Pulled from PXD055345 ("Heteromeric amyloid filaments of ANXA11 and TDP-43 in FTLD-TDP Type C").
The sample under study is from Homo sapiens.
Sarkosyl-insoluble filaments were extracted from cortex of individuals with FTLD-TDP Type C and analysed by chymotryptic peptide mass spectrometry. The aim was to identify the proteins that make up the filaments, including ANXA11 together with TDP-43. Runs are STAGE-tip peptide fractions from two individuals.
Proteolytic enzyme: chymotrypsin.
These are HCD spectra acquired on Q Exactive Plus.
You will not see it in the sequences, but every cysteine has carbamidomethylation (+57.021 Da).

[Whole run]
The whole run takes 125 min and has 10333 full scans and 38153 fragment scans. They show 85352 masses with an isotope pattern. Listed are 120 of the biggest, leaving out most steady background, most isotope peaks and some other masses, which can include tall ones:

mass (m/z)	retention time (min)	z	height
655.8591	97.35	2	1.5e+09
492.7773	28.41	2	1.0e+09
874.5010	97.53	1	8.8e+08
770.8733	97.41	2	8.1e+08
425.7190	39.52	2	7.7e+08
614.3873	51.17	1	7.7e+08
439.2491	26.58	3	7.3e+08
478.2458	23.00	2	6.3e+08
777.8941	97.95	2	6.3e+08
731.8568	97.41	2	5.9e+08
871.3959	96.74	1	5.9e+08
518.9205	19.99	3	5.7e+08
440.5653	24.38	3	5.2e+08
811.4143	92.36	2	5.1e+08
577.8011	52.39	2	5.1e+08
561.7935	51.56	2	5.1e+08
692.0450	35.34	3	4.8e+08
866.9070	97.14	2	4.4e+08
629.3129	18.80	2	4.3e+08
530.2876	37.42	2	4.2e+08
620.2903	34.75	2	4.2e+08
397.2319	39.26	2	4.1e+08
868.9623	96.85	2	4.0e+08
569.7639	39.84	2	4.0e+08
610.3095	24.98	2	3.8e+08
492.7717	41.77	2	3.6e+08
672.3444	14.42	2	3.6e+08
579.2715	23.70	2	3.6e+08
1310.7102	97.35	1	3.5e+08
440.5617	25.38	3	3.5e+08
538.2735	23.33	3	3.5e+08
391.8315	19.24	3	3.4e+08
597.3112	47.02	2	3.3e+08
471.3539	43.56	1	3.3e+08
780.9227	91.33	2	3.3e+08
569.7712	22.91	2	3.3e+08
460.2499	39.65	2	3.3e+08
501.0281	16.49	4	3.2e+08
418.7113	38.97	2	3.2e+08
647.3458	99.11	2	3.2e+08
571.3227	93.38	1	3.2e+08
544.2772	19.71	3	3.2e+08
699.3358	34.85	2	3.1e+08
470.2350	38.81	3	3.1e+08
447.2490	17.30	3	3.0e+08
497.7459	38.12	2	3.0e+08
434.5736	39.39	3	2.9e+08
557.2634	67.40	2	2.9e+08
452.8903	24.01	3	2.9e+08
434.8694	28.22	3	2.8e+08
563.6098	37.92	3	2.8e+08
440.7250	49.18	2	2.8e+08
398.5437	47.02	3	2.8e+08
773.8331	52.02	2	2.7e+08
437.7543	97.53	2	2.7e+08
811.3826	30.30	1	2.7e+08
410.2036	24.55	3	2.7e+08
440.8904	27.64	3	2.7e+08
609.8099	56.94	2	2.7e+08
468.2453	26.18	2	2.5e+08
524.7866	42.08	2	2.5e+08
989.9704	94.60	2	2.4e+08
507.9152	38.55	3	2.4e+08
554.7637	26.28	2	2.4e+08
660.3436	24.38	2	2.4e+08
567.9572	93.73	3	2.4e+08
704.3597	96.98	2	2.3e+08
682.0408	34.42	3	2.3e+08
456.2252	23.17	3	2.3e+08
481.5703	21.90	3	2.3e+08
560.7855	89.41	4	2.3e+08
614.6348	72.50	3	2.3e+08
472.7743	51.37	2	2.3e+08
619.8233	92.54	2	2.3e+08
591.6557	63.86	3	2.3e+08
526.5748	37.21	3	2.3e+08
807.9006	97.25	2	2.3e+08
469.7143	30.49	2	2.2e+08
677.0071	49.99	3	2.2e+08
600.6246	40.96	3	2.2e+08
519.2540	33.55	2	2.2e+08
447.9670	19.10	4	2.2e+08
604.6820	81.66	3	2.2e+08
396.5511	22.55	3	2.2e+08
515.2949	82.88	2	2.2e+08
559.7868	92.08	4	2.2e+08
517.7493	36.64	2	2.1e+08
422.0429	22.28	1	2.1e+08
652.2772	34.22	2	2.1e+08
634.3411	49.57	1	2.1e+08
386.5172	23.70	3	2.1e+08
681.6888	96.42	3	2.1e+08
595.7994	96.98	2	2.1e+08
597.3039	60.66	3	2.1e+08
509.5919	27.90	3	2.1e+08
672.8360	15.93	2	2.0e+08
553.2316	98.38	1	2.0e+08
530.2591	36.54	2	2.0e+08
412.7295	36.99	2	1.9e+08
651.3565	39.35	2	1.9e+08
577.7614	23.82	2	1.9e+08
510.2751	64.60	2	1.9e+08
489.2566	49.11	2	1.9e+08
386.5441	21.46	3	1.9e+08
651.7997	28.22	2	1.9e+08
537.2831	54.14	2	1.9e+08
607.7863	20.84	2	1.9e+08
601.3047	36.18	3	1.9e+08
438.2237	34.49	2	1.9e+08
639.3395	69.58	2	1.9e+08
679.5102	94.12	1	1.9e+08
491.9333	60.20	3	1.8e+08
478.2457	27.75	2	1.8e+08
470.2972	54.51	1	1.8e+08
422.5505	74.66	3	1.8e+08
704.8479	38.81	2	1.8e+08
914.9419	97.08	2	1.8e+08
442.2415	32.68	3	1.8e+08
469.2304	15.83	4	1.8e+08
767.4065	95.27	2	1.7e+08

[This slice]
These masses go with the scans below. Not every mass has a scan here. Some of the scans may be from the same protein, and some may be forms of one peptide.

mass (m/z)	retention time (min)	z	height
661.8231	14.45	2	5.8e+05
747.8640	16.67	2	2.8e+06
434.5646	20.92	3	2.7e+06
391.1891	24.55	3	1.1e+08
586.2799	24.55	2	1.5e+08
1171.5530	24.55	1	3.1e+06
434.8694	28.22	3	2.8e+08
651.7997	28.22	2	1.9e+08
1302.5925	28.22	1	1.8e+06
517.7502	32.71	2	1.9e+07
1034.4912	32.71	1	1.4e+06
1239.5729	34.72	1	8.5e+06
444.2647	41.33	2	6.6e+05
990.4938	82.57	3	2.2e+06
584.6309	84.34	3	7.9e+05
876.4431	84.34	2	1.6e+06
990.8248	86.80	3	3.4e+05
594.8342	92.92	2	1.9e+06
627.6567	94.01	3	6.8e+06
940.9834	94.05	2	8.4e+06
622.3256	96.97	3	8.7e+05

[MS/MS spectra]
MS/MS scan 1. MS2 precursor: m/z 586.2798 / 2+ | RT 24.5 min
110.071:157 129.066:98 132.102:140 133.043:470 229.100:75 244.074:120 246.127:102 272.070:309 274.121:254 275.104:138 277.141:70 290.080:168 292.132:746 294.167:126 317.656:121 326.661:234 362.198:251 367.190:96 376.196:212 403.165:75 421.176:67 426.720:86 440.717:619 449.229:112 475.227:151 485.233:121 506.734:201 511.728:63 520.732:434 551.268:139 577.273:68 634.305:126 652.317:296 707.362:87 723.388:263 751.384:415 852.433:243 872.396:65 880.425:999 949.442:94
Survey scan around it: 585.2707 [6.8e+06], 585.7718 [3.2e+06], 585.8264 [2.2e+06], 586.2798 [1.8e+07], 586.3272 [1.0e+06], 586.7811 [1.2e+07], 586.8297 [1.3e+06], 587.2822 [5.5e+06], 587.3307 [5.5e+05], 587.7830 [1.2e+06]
Peptide candidates:
1. HRQETVECL (high)
Interpreted peaks:
* 110.071 = imm(H)
* 132.102 = y1
* 133.043 = imm(C(cam))
* 272.070 = int. EC-H2O
* 274.121 = y2-H2O
* 277.141 = b2-NH3
* 290.080 = int. EC
* 292.132 = y2
* 294.167 = b2
* 317.656 = b5-H2O^2+
* 326.661 = b5^2+
* 367.190 = b6-H2O^2+
* 376.196 = b6^2+
* 403.165 = y3-H2O
* 421.176 = y3
* 440.717 = b7^2+
* 511.728 = b8-H2O^2+
* 520.732 = b8^2+
* 551.268 = b4
* 577.273 = p-H2O^2+
* 634.305 = b5-H2O
* 652.317 = b5
* 723.388 = a6
* 751.384 = b6
* 852.433 = a7
* 880.425 = b7

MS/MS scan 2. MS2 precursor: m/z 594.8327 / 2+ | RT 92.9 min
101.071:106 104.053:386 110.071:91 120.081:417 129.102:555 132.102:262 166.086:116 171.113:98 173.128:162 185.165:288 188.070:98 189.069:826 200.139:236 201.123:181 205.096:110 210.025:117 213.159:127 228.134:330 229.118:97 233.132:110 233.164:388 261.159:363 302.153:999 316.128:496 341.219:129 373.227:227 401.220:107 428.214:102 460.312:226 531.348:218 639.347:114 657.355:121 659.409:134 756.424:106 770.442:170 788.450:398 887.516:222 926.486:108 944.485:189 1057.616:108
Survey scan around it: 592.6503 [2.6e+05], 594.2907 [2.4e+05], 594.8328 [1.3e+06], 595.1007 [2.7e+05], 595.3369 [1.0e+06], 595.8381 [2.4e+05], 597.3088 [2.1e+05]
Peptide candidates:
1. MGLVEQAKSLL (high)
Interpreted peaks:
* 101.071 = imm(Q)
* 104.053 = imm(M)
* 132.102 = y1
* 171.113 = int. GL
* 173.128 = int. SL-CO
* 185.165 = int. LV-CO
* 189.069 = b2
* 200.139 = int. AK
* 201.123 = int. SL
* 213.159 = int. LV
* 229.118 = int. VE
* 302.153 = b3
* 373.227 = a4
* 401.220 = b4
* 428.214 = int. VEQA
* 460.312 = y4
* 531.348 = y5
* 659.409 = y6
* 770.442 = y7-H2O
* 788.450 = y7
* 887.516 = y8
* 944.485 = b9
* 1057.616 = y10

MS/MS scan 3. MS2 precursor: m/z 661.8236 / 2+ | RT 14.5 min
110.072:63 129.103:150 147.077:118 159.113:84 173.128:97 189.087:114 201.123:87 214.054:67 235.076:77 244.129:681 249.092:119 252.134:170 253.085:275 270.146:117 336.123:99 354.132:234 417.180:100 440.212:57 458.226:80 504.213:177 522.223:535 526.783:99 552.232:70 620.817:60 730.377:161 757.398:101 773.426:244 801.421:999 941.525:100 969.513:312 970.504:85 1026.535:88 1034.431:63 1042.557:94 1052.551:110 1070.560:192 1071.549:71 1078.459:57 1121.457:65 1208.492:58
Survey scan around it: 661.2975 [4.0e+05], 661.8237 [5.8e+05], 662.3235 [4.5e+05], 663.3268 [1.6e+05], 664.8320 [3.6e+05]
Peptide candidates:
1. SVGRQTTAPATM(+15.99)S (fairly high)
Interpreted peaks:
* 159.113 = a2
* 189.087 = y2-CH4SO
* 235.076 = y2-H2O
* 244.129 = b3
* 249.092 = int. TM(+15.99)
* 252.134 = int. TAP-H2O
* 253.085 = y2
* 270.146 = int. TAP
* 336.123 = y3-H2O
* 354.132 = y3
* 417.180 = int. PATM(+15.99)
* 458.226 = y5-CH4SO
* 504.213 = y5-H2O
* 522.223 = y5
* 526.783 = b11-H2O^2+
* 773.426 = a8
* 801.421 = b8
* 969.513 = b10
* 1042.557 = a11
* 1052.551 = b11-H2O
* 1070.560 = b11

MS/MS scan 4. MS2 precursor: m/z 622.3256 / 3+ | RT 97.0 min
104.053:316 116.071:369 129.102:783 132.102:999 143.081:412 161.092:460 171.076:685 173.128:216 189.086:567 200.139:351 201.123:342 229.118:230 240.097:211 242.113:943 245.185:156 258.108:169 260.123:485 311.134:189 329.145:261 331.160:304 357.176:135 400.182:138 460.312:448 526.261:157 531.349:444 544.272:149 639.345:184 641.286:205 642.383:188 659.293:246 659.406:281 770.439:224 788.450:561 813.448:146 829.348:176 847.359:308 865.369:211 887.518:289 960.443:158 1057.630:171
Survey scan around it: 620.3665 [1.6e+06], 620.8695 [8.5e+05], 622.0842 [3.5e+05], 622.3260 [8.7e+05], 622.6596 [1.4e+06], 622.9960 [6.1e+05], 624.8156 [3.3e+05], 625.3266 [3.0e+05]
Compared with scan 2, the neutral mass is about 676.30 Da heavier. Recurring here: scan 2's y1, y4, y5, y6, y7, y8 and y10. Moved by the same mass: scan 2's b2 to 865.369 (b10 here).
Peptide candidates:
1. STAASGTTMGLVEQAKSLL (high)
Interpreted peaks:
* 104.053 = imm(M)
* 132.102 = y1
* 143.081 = int. AA
* 161.092 = a2
* 171.076 = b2-H2O
* 173.128 = int. SL-CO
* 189.086 = b2
* 200.139 = int. AK
* 201.123 = int. SL
* 229.118 = int. VE
* 240.097 = int. EQ-H2O
* 242.113 = b3-H2O
* 245.185 = y2
* 258.108 = int. EQ
* 260.123 = b3
* 311.134 = int. EQA-H2O
* 329.145 = int. EQA
* 331.160 = b4
* 357.176 = int. VEQ
* 400.182 = b5-H2O
* 460.312 = y4
* 531.349 = y5
* 642.383 = y6-NH3
* 659.293 = b8-H2O
* 659.406 = y6
* 770.439 = y7-H2O
* 788.450 = y7
* 847.359 = b10-H2O
* 865.369 = b10
* 887.518 = y8
* 960.443 = b11-H2O
* 1057.630 = y10

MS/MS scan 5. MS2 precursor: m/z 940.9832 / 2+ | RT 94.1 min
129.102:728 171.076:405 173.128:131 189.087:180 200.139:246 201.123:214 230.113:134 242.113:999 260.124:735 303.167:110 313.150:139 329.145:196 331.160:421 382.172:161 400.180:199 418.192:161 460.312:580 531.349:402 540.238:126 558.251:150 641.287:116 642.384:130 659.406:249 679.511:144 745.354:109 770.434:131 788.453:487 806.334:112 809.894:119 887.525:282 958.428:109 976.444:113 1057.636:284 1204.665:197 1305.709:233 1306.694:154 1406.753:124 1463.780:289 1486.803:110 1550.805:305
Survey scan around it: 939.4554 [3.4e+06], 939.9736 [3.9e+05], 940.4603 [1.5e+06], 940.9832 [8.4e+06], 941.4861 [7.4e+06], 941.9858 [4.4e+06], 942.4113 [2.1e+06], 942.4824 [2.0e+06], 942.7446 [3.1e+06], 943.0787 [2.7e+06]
Against scan 4, the neutral mass is about 16.00 Da heavier. The peaks in common include that scan's b2, b3, b4, y4, y5, y6, y7 and y8.
Peptide candidates:
1. STAASGTTM(+15.99)GLVEQAKSLL (high)
Interpreted peaks:
* 171.076 = b2-H2O
* 173.128 = int. SL-CO
* 189.087 = b2
* 200.139 = int. AK
* 201.123 = int. SL
* 230.113 = int. AAS
* 242.113 = b3-H2O
* 260.124 = b3
* 303.167 = a4
* 313.150 = b4-H2O
* 329.145 = int. EQA
* 331.160 = b4
* 400.180 = b5-H2O
* 418.192 = b5
* 460.312 = y4
* 531.349 = y5
* 558.251 = b7-H2O
* 642.384 = y6-NH3
* 659.406 = y6
* 770.434 = y7-H2O
* 788.453 = y7
* 806.334 = b9-H2O
* 809.894 = b17-H2O^2+
* 887.525 = y8
* 976.444 = b11-H2O
* 1204.665 = y11
* 1305.709 = y12
* 1406.753 = y13
* 1463.780 = y14
* 1486.803 = y15-CH4SO
* 1550.805 = y15

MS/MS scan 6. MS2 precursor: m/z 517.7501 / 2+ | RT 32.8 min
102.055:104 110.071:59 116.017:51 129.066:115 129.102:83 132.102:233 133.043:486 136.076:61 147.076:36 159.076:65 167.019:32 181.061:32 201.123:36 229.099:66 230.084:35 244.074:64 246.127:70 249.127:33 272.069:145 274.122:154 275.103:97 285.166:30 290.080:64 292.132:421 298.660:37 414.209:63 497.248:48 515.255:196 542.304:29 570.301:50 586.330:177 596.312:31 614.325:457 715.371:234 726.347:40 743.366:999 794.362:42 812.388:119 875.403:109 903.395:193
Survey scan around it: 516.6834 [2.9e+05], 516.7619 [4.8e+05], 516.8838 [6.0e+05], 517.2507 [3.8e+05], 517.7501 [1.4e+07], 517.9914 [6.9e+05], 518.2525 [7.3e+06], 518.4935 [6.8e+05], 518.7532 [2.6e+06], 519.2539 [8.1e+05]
Relative to scan 1, the neutral mass is about 137.06 Da lighter. Recurring here: scan 1's y1 and y2. Moved by the same mass: scan 1's b4 to 414.209 (b3 here), b5 to 515.255 (b4 here), b6 to 614.325 (b5 here), b7 to 743.366 (b6 here).
Peptide candidates:
1. RQETVECL (high)
Interpreted peaks:
* 102.055 = imm(E)
* 132.102 = y1
* 133.043 = imm(C(cam))
* 201.123 = int. TV
* 249.127 = b4-H2O^2+
* 272.069 = int. EC-H2O
* 274.122 = y2-H2O
* 285.166 = b2
* 290.080 = int. EC
* 292.132 = y2
* 298.660 = b5-H2O^2+
* 414.209 = b3
* 497.248 = b4-H2O
* 515.255 = b4
* 586.330 = a5
* 596.312 = b5-H2O
* 614.325 = b5
* 715.371 = a6
* 726.347 = b6-NH3
* 743.366 = b6
* 875.403 = a7
* 903.395 = b7

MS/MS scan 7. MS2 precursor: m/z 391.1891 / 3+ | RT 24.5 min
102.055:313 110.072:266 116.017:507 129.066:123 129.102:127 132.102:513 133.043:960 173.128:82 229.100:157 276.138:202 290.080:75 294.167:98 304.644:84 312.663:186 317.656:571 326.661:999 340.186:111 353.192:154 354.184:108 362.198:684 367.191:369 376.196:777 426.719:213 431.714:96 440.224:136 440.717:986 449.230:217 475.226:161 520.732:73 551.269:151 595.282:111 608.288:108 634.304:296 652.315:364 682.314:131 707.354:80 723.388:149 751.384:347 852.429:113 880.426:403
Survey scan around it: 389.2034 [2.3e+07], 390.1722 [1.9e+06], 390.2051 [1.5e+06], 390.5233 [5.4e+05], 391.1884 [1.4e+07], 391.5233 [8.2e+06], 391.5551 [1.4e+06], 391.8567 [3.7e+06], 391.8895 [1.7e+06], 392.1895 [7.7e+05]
Same neutral mass as scan 1, at another charge and at about the same time. Recurring here: that scan's b5, b5^2+, b6, b6^2+, b7, b7^2+, b8^2+ and y1.
Peptide candidates:
1. HRQETVECL (high)
Interpreted peaks:
* 102.055 = imm(E)
* 110.072 = imm(H)
* 132.102 = y1
* 133.043 = imm(C(cam))
* 276.138 = b4^2+
* 290.080 = int. EC
* 294.167 = b2
* 317.656 = b5-H2O^2+
* 326.661 = b5^2+
* 367.191 = b6-H2O^2+
* 376.196 = b6^2+
* 431.714 = b7-H2O^2+
* 440.717 = b7^2+
* 520.732 = b8^2+
* 551.269 = b4
* 634.304 = b5-H2O
* 652.315 = b5
* 723.388 = a6
* 751.384 = b6
* 852.429 = a7
* 880.426 = b7

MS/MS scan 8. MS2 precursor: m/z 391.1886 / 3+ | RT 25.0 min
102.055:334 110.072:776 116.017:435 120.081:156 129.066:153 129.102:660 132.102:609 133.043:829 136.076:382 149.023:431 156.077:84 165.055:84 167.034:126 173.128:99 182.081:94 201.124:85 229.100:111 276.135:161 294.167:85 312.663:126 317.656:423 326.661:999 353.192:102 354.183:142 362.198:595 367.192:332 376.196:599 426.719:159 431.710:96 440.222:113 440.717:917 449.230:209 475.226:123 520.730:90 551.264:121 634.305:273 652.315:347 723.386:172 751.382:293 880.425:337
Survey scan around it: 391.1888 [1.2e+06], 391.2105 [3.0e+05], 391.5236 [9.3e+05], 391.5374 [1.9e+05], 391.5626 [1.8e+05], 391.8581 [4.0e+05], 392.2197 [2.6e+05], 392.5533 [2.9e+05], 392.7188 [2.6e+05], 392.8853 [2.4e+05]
The same neutral mass as scan 1, in a different charge state. Recurring here: that scan's b5, b5^2+, b6, b6^2+, b7, b7^2+, b8^2+ and y1.
Peptide candidates:
1. HRQETVECL (high)
Interpreted peaks:
* 102.055 = imm(E)
* 110.072 = imm(H)
* 132.102 = y1
* 133.043 = imm(C(cam))
* 173.128 = int. TV-CO
* 201.124 = int. TV
* 276.135 = b4^2+
* 294.167 = b2
* 317.656 = b5-H2O^2+
* 326.661 = b5^2+
* 367.192 = b6-H2O^2+
* 376.196 = b6^2+
* 431.710 = b7-H2O^2+
* 440.717 = b7^2+
* 520.730 = b8^2+
* 551.264 = b4
* 634.305 = b5-H2O
* 652.315 = b5
* 723.386 = a6
* 751.382 = b6
* 880.425 = b7

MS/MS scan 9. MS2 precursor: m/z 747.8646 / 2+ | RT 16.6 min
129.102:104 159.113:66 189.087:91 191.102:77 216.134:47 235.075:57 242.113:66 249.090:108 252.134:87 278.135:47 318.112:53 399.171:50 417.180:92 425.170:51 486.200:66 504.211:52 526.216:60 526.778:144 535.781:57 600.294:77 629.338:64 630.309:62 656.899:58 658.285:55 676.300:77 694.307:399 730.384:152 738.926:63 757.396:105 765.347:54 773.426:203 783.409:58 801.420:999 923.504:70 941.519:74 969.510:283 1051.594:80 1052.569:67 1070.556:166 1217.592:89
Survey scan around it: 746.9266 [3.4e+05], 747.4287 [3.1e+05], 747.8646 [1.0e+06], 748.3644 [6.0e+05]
Against scan 3, this peptide measures about 172.08 Da heavier. Recurring here: scan 3's b8, b10 and b11. Moved by the same mass: that scan's y2 to 425.170 (y4 here), y3 to 526.216 (y5 here), y5 to 694.307 (y7 here).
Peptide candidates:
1. SVGRQTTAPATM(+15.99)STA (high)
Interpreted peaks:
* 159.113 = a2
* 189.087 = int. ST
* 191.102 = y2
* 216.134 = a3
* 235.075 = int. M(+15.99)S
* 249.090 = int. TM(+15.99)
* 278.135 = y3
* 417.180 = int. PATM(+15.99)
* 425.170 = y4
* 504.211 = int. PATM(+15.99)S
* 526.216 = y5
* 526.778 = b11-H2O^2+
* 535.781 = b11^2+
* 600.294 = b12-H2O^2+
* 629.338 = b6
* 630.309 = y7-CH4SO
* 676.300 = y7-H2O
* 694.307 = y7
* 730.384 = b7
* 765.347 = y8
* 773.426 = a8
* 783.409 = b8-H2O
* 801.420 = b8
* 941.519 = a10
* 969.510 = b10
* 1070.556 = b11
* 1217.592 = b12

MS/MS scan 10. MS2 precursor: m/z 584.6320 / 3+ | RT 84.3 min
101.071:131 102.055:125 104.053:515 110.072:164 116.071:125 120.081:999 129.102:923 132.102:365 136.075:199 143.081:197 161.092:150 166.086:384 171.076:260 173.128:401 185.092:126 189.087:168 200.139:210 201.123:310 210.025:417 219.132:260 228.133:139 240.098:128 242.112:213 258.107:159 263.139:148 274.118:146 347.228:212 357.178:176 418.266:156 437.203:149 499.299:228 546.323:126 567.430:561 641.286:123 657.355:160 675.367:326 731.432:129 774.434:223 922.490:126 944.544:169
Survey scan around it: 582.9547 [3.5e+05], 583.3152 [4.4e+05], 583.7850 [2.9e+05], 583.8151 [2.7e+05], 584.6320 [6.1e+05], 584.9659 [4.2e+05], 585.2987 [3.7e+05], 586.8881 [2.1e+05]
Relative to scan 4, the neutral mass is about 113.08 Da lighter. The peaks in common include that scan's b2 and y1. Shifted by that mass: scan 4's y4 to 347.228 (y3 here), y5 to 418.266 (y4 here), y6 to 546.323 (y5 here), y7 to 675.367 (y6 here), y8 to 774.434 (y7 here).
Peptide candidates:
1. STAASGTTMGLVEQAKSL (high)
Interpreted peaks:
* 101.071 = imm(Q)
* 102.055 = imm(E)
* 104.053 = imm(M)
* 132.102 = y1
* 161.092 = a2
* 171.076 = b2-H2O
* 189.087 = b2
* 201.123 = y2-H2O
* 219.132 = y2
* 242.112 = b3-H2O
* 347.228 = y3
* 357.178 = int. VEQ
* 418.266 = y4
* 546.323 = y5
* 657.355 = y6-H2O
* 675.367 = y6
* 774.434 = y7
* 944.544 = y9

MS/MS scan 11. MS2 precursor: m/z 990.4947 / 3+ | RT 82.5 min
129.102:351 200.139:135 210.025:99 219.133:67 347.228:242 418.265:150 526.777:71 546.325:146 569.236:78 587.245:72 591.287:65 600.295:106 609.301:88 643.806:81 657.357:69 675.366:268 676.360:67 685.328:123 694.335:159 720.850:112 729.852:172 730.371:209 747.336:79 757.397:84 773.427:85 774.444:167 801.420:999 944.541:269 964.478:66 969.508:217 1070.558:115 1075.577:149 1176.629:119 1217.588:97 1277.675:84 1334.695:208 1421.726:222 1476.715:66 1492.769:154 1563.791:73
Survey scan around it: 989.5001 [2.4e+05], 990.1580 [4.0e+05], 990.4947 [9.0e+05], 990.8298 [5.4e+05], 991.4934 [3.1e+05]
Peptide candidates:
1. SVGRQTTAPATM(+15.99)STAASGTTMGLVEQAKSL at M+1 (high)
Interpreted peaks:
* 200.139 = int. AK
* 219.133 = y2
* 347.228 = y3
* 418.265 = y4
* 526.777 = b11-H2O^2+
* 546.325 = y5
* 600.295 = b12-H2O^2+
* 609.301 = b12^2+
* 643.806 = b13-H2O^2+
* 657.357 = y6-H2O
* 675.366 = y6
* 694.335 = b14-H2O^2+
* 729.852 = b15-H2O^2+
* 773.427 = a8
* 801.420 = b8
* 944.541 = y9
* 969.508 = b10
* 1070.558 = b11
* 1075.577 = y10
* 1176.629 = y11
* 1217.588 = b12
* 1277.675 = y12
* 1334.695 = y13
* 1421.726 = y14
* 1476.715 = b15
* 1492.769 = y15
* 1563.791 = y16

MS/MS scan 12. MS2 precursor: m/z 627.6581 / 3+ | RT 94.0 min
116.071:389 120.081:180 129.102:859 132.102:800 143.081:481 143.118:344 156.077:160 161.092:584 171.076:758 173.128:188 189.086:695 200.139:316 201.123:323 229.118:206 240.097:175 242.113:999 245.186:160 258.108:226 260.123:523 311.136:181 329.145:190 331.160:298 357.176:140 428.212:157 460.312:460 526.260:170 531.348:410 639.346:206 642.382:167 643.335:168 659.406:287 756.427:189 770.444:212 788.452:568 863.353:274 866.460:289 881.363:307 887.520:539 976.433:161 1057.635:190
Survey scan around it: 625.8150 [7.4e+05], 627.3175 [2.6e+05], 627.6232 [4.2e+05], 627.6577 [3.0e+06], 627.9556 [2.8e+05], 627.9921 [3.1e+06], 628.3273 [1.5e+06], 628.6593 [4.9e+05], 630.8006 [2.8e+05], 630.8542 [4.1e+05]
Same neutral mass as scan 5, at another charge and at about the same time. The peaks in common include that scan's b2, b3, b4, y4, y5, y6, y7 and y8.
Peptide candidates:
1. STAASGTTM(+15.99)GLVEQAKSLL (high)
Interpreted peaks:
* 132.102 = y1
* 143.081 = int. AA
* 161.092 = a2
* 171.076 = b2-H2O
* 173.128 = int. SL-CO
* 189.086 = b2
* 200.139 = int. AK
* 201.123 = int. SL
* 229.118 = int. VE
* 240.097 = int. EQ-H2O
* 242.113 = b3-H2O
* 245.186 = y2
* 258.108 = int. EQ
* 260.123 = b3
* 311.136 = int. EQA-H2O
* 329.145 = int. EQA
* 331.160 = b4
* 357.176 = int. VEQ
* 428.212 = int. VEQA
* 460.312 = y4
* 531.348 = y5
* 642.382 = y6-NH3
* 659.406 = y6
* 770.444 = y7-H2O
* 788.452 = y7
* 863.353 = b10-H2O
* 881.363 = b10
* 887.520 = y8
* 976.433 = b11-H2O

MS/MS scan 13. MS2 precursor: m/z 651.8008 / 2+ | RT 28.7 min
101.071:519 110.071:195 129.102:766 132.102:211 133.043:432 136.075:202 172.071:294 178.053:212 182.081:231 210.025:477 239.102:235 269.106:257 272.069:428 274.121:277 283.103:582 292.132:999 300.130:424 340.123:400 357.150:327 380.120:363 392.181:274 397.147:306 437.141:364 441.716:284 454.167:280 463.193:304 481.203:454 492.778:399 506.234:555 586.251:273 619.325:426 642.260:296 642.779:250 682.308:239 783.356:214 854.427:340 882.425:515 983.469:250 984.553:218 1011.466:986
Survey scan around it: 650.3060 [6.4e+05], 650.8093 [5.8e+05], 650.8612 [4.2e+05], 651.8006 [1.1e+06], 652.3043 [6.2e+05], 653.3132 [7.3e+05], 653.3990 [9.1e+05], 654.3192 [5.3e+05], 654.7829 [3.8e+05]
Compared with scan 7, this peptide measures about 131.04 Da heavier. Recurring here: that scan's y1. Shifted by that mass, divided by the ion's charge: that scan's b4 to 682.308 (b5 here), b5 to 783.356 (b6 here), b5^2+ to 392.181 (b6^2+ here), b6 to 882.425 (b7 here), b6^2+ to 441.716 (b7^2+ here).
Peptide candidates:
1. MHRQETVECL (high)
Interpreted peaks:
* 101.071 = imm(Q)
* 110.071 = imm(H)
* 132.102 = y1
* 133.043 = imm(C(cam))
* 269.106 = b2
* 274.121 = y2-H2O
* 292.132 = y2
* 392.181 = b6^2+
* 441.716 = b7^2+
* 506.234 = b8^2+
* 586.251 = b9^2+
* 682.308 = b5
* 783.356 = b6
* 854.427 = a7
* 882.425 = b7
* 983.469 = a8
* 1011.466 = b8

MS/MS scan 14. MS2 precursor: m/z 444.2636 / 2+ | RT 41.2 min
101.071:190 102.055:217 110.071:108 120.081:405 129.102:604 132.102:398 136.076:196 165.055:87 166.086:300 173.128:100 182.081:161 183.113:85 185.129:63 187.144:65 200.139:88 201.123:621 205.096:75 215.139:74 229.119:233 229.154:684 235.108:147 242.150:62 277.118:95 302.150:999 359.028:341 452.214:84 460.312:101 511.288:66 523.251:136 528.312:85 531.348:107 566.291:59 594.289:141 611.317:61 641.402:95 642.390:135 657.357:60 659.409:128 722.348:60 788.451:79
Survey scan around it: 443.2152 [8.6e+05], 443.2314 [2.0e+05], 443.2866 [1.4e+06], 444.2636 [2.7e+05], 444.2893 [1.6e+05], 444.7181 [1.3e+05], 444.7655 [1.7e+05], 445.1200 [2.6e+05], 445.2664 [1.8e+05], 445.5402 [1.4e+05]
Relative to scan 2, the neutral mass is about 301.14 Da lighter. Shared peaks include scan 2's y1, y4, y5, y6 and y7.
Peptide candidates:
1. VEQAKSLL (high)
Interpreted peaks:
* 101.071 = imm(Q)
* 102.055 = imm(E)
* 132.102 = y1
* 201.123 = a2
* 229.119 = b2
* 460.312 = y4
* 531.348 = y5
* 641.402 = y6-H2O
* 659.409 = y6
* 788.451 = y7

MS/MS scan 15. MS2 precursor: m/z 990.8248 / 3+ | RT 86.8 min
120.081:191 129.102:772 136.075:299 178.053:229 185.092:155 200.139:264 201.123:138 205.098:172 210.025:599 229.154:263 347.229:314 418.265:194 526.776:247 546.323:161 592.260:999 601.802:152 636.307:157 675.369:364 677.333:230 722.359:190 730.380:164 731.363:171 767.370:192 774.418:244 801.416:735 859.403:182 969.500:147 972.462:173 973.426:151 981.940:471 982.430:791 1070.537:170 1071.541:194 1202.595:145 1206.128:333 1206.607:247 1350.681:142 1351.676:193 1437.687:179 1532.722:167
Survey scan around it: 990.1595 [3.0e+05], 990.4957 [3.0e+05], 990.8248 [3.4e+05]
Peptide candidates:
1. SVGRQTTAPATMSTAASGTTM(+15.99)GLVEQAKSL at M+2 (medium)
2. SVGRQ(+0.98)TTAPATMSTAASGTTM(+15.99)GLVEQAKSL at M+1 (very low)
3. SVGRQTTAPATM(+15.99)STAASGTTMGLVEQAKSL at M+2 (very low)
Interpreted peaks for the first candidate:
* 201.123 = y2-H2O
* 347.229 = y3
* 418.265 = y4
* 526.776 = b11-H2O^2+
* 546.323 = y5
* 636.307 = b13-NH3^2+
* 675.369 = y6
* 722.359 = b15-NH3^2+
* 730.380 = b7
* 801.416 = b8
* 969.500 = b10
* 1350.681 = y13
* 1351.676 = y13 isotope

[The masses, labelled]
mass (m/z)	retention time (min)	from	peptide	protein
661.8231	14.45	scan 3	SVGRQTTAPATM(+15.99)S	CAMK2B
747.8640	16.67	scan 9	SVGRQTTAPATM(+15.99)STA	CAMK2B
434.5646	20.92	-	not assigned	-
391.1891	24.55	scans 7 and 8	HRQETVECL	CAMK2B (or a close relative)
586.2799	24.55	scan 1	HRQETVECL	CAMK2B (or a close relative)
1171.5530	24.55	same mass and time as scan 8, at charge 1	HRQETVECL	CAMK2B (or a close relative)
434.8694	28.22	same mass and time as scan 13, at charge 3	MHRQETVECL	CAMK2B (or a close relative)
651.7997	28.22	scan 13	MHRQETVECL	CAMK2B (or a close relative)
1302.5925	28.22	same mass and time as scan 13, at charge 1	MHRQETVECL	CAMK2B (or a close relative)
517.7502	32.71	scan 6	RQETVECL	CAMK2B (or a close relative)
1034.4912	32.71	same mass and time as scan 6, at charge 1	RQETVECL	CAMK2B (or a close relative)
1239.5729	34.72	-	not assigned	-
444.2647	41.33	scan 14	VEQAKSLL	CAMK2B
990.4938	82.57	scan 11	SVGRQTTAPATM(+15.99)STAASGTTMGLVEQAKSL at M+1	CAMK2B
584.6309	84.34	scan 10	STAASGTTMGLVEQAKSL	CAMK2B
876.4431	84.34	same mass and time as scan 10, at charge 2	STAASGTTMGLVEQAKSL	CAMK2B
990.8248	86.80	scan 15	SVGRQTTAPATMSTAASGTTM(+15.99)GLVEQAKSL at M+2 (modification uncertain)	CAMK2B
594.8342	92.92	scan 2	MGLVEQAKSLL	CAMK2B
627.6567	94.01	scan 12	STAASGTTM(+15.99)GLVEQAKSLL	CAMK2B
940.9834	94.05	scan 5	STAASGTTM(+15.99)GLVEQAKSLL	CAMK2B
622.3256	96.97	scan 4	STAASGTTMGLVEQAKSLL	CAMK2B

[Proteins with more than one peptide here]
- Scans 1, 2, 3, 4, 5, 6, 7, 8, 9, 10, 11, 12, 13, 14 and 15: 10 peptides of Calcium/calmodulin-dependent protein kinase type II subunit beta (CAMK2B, Q13554). These scans cover residues 282-291 and 315-345 of its 666 residues. 3 of the peptides could also come from a close relative.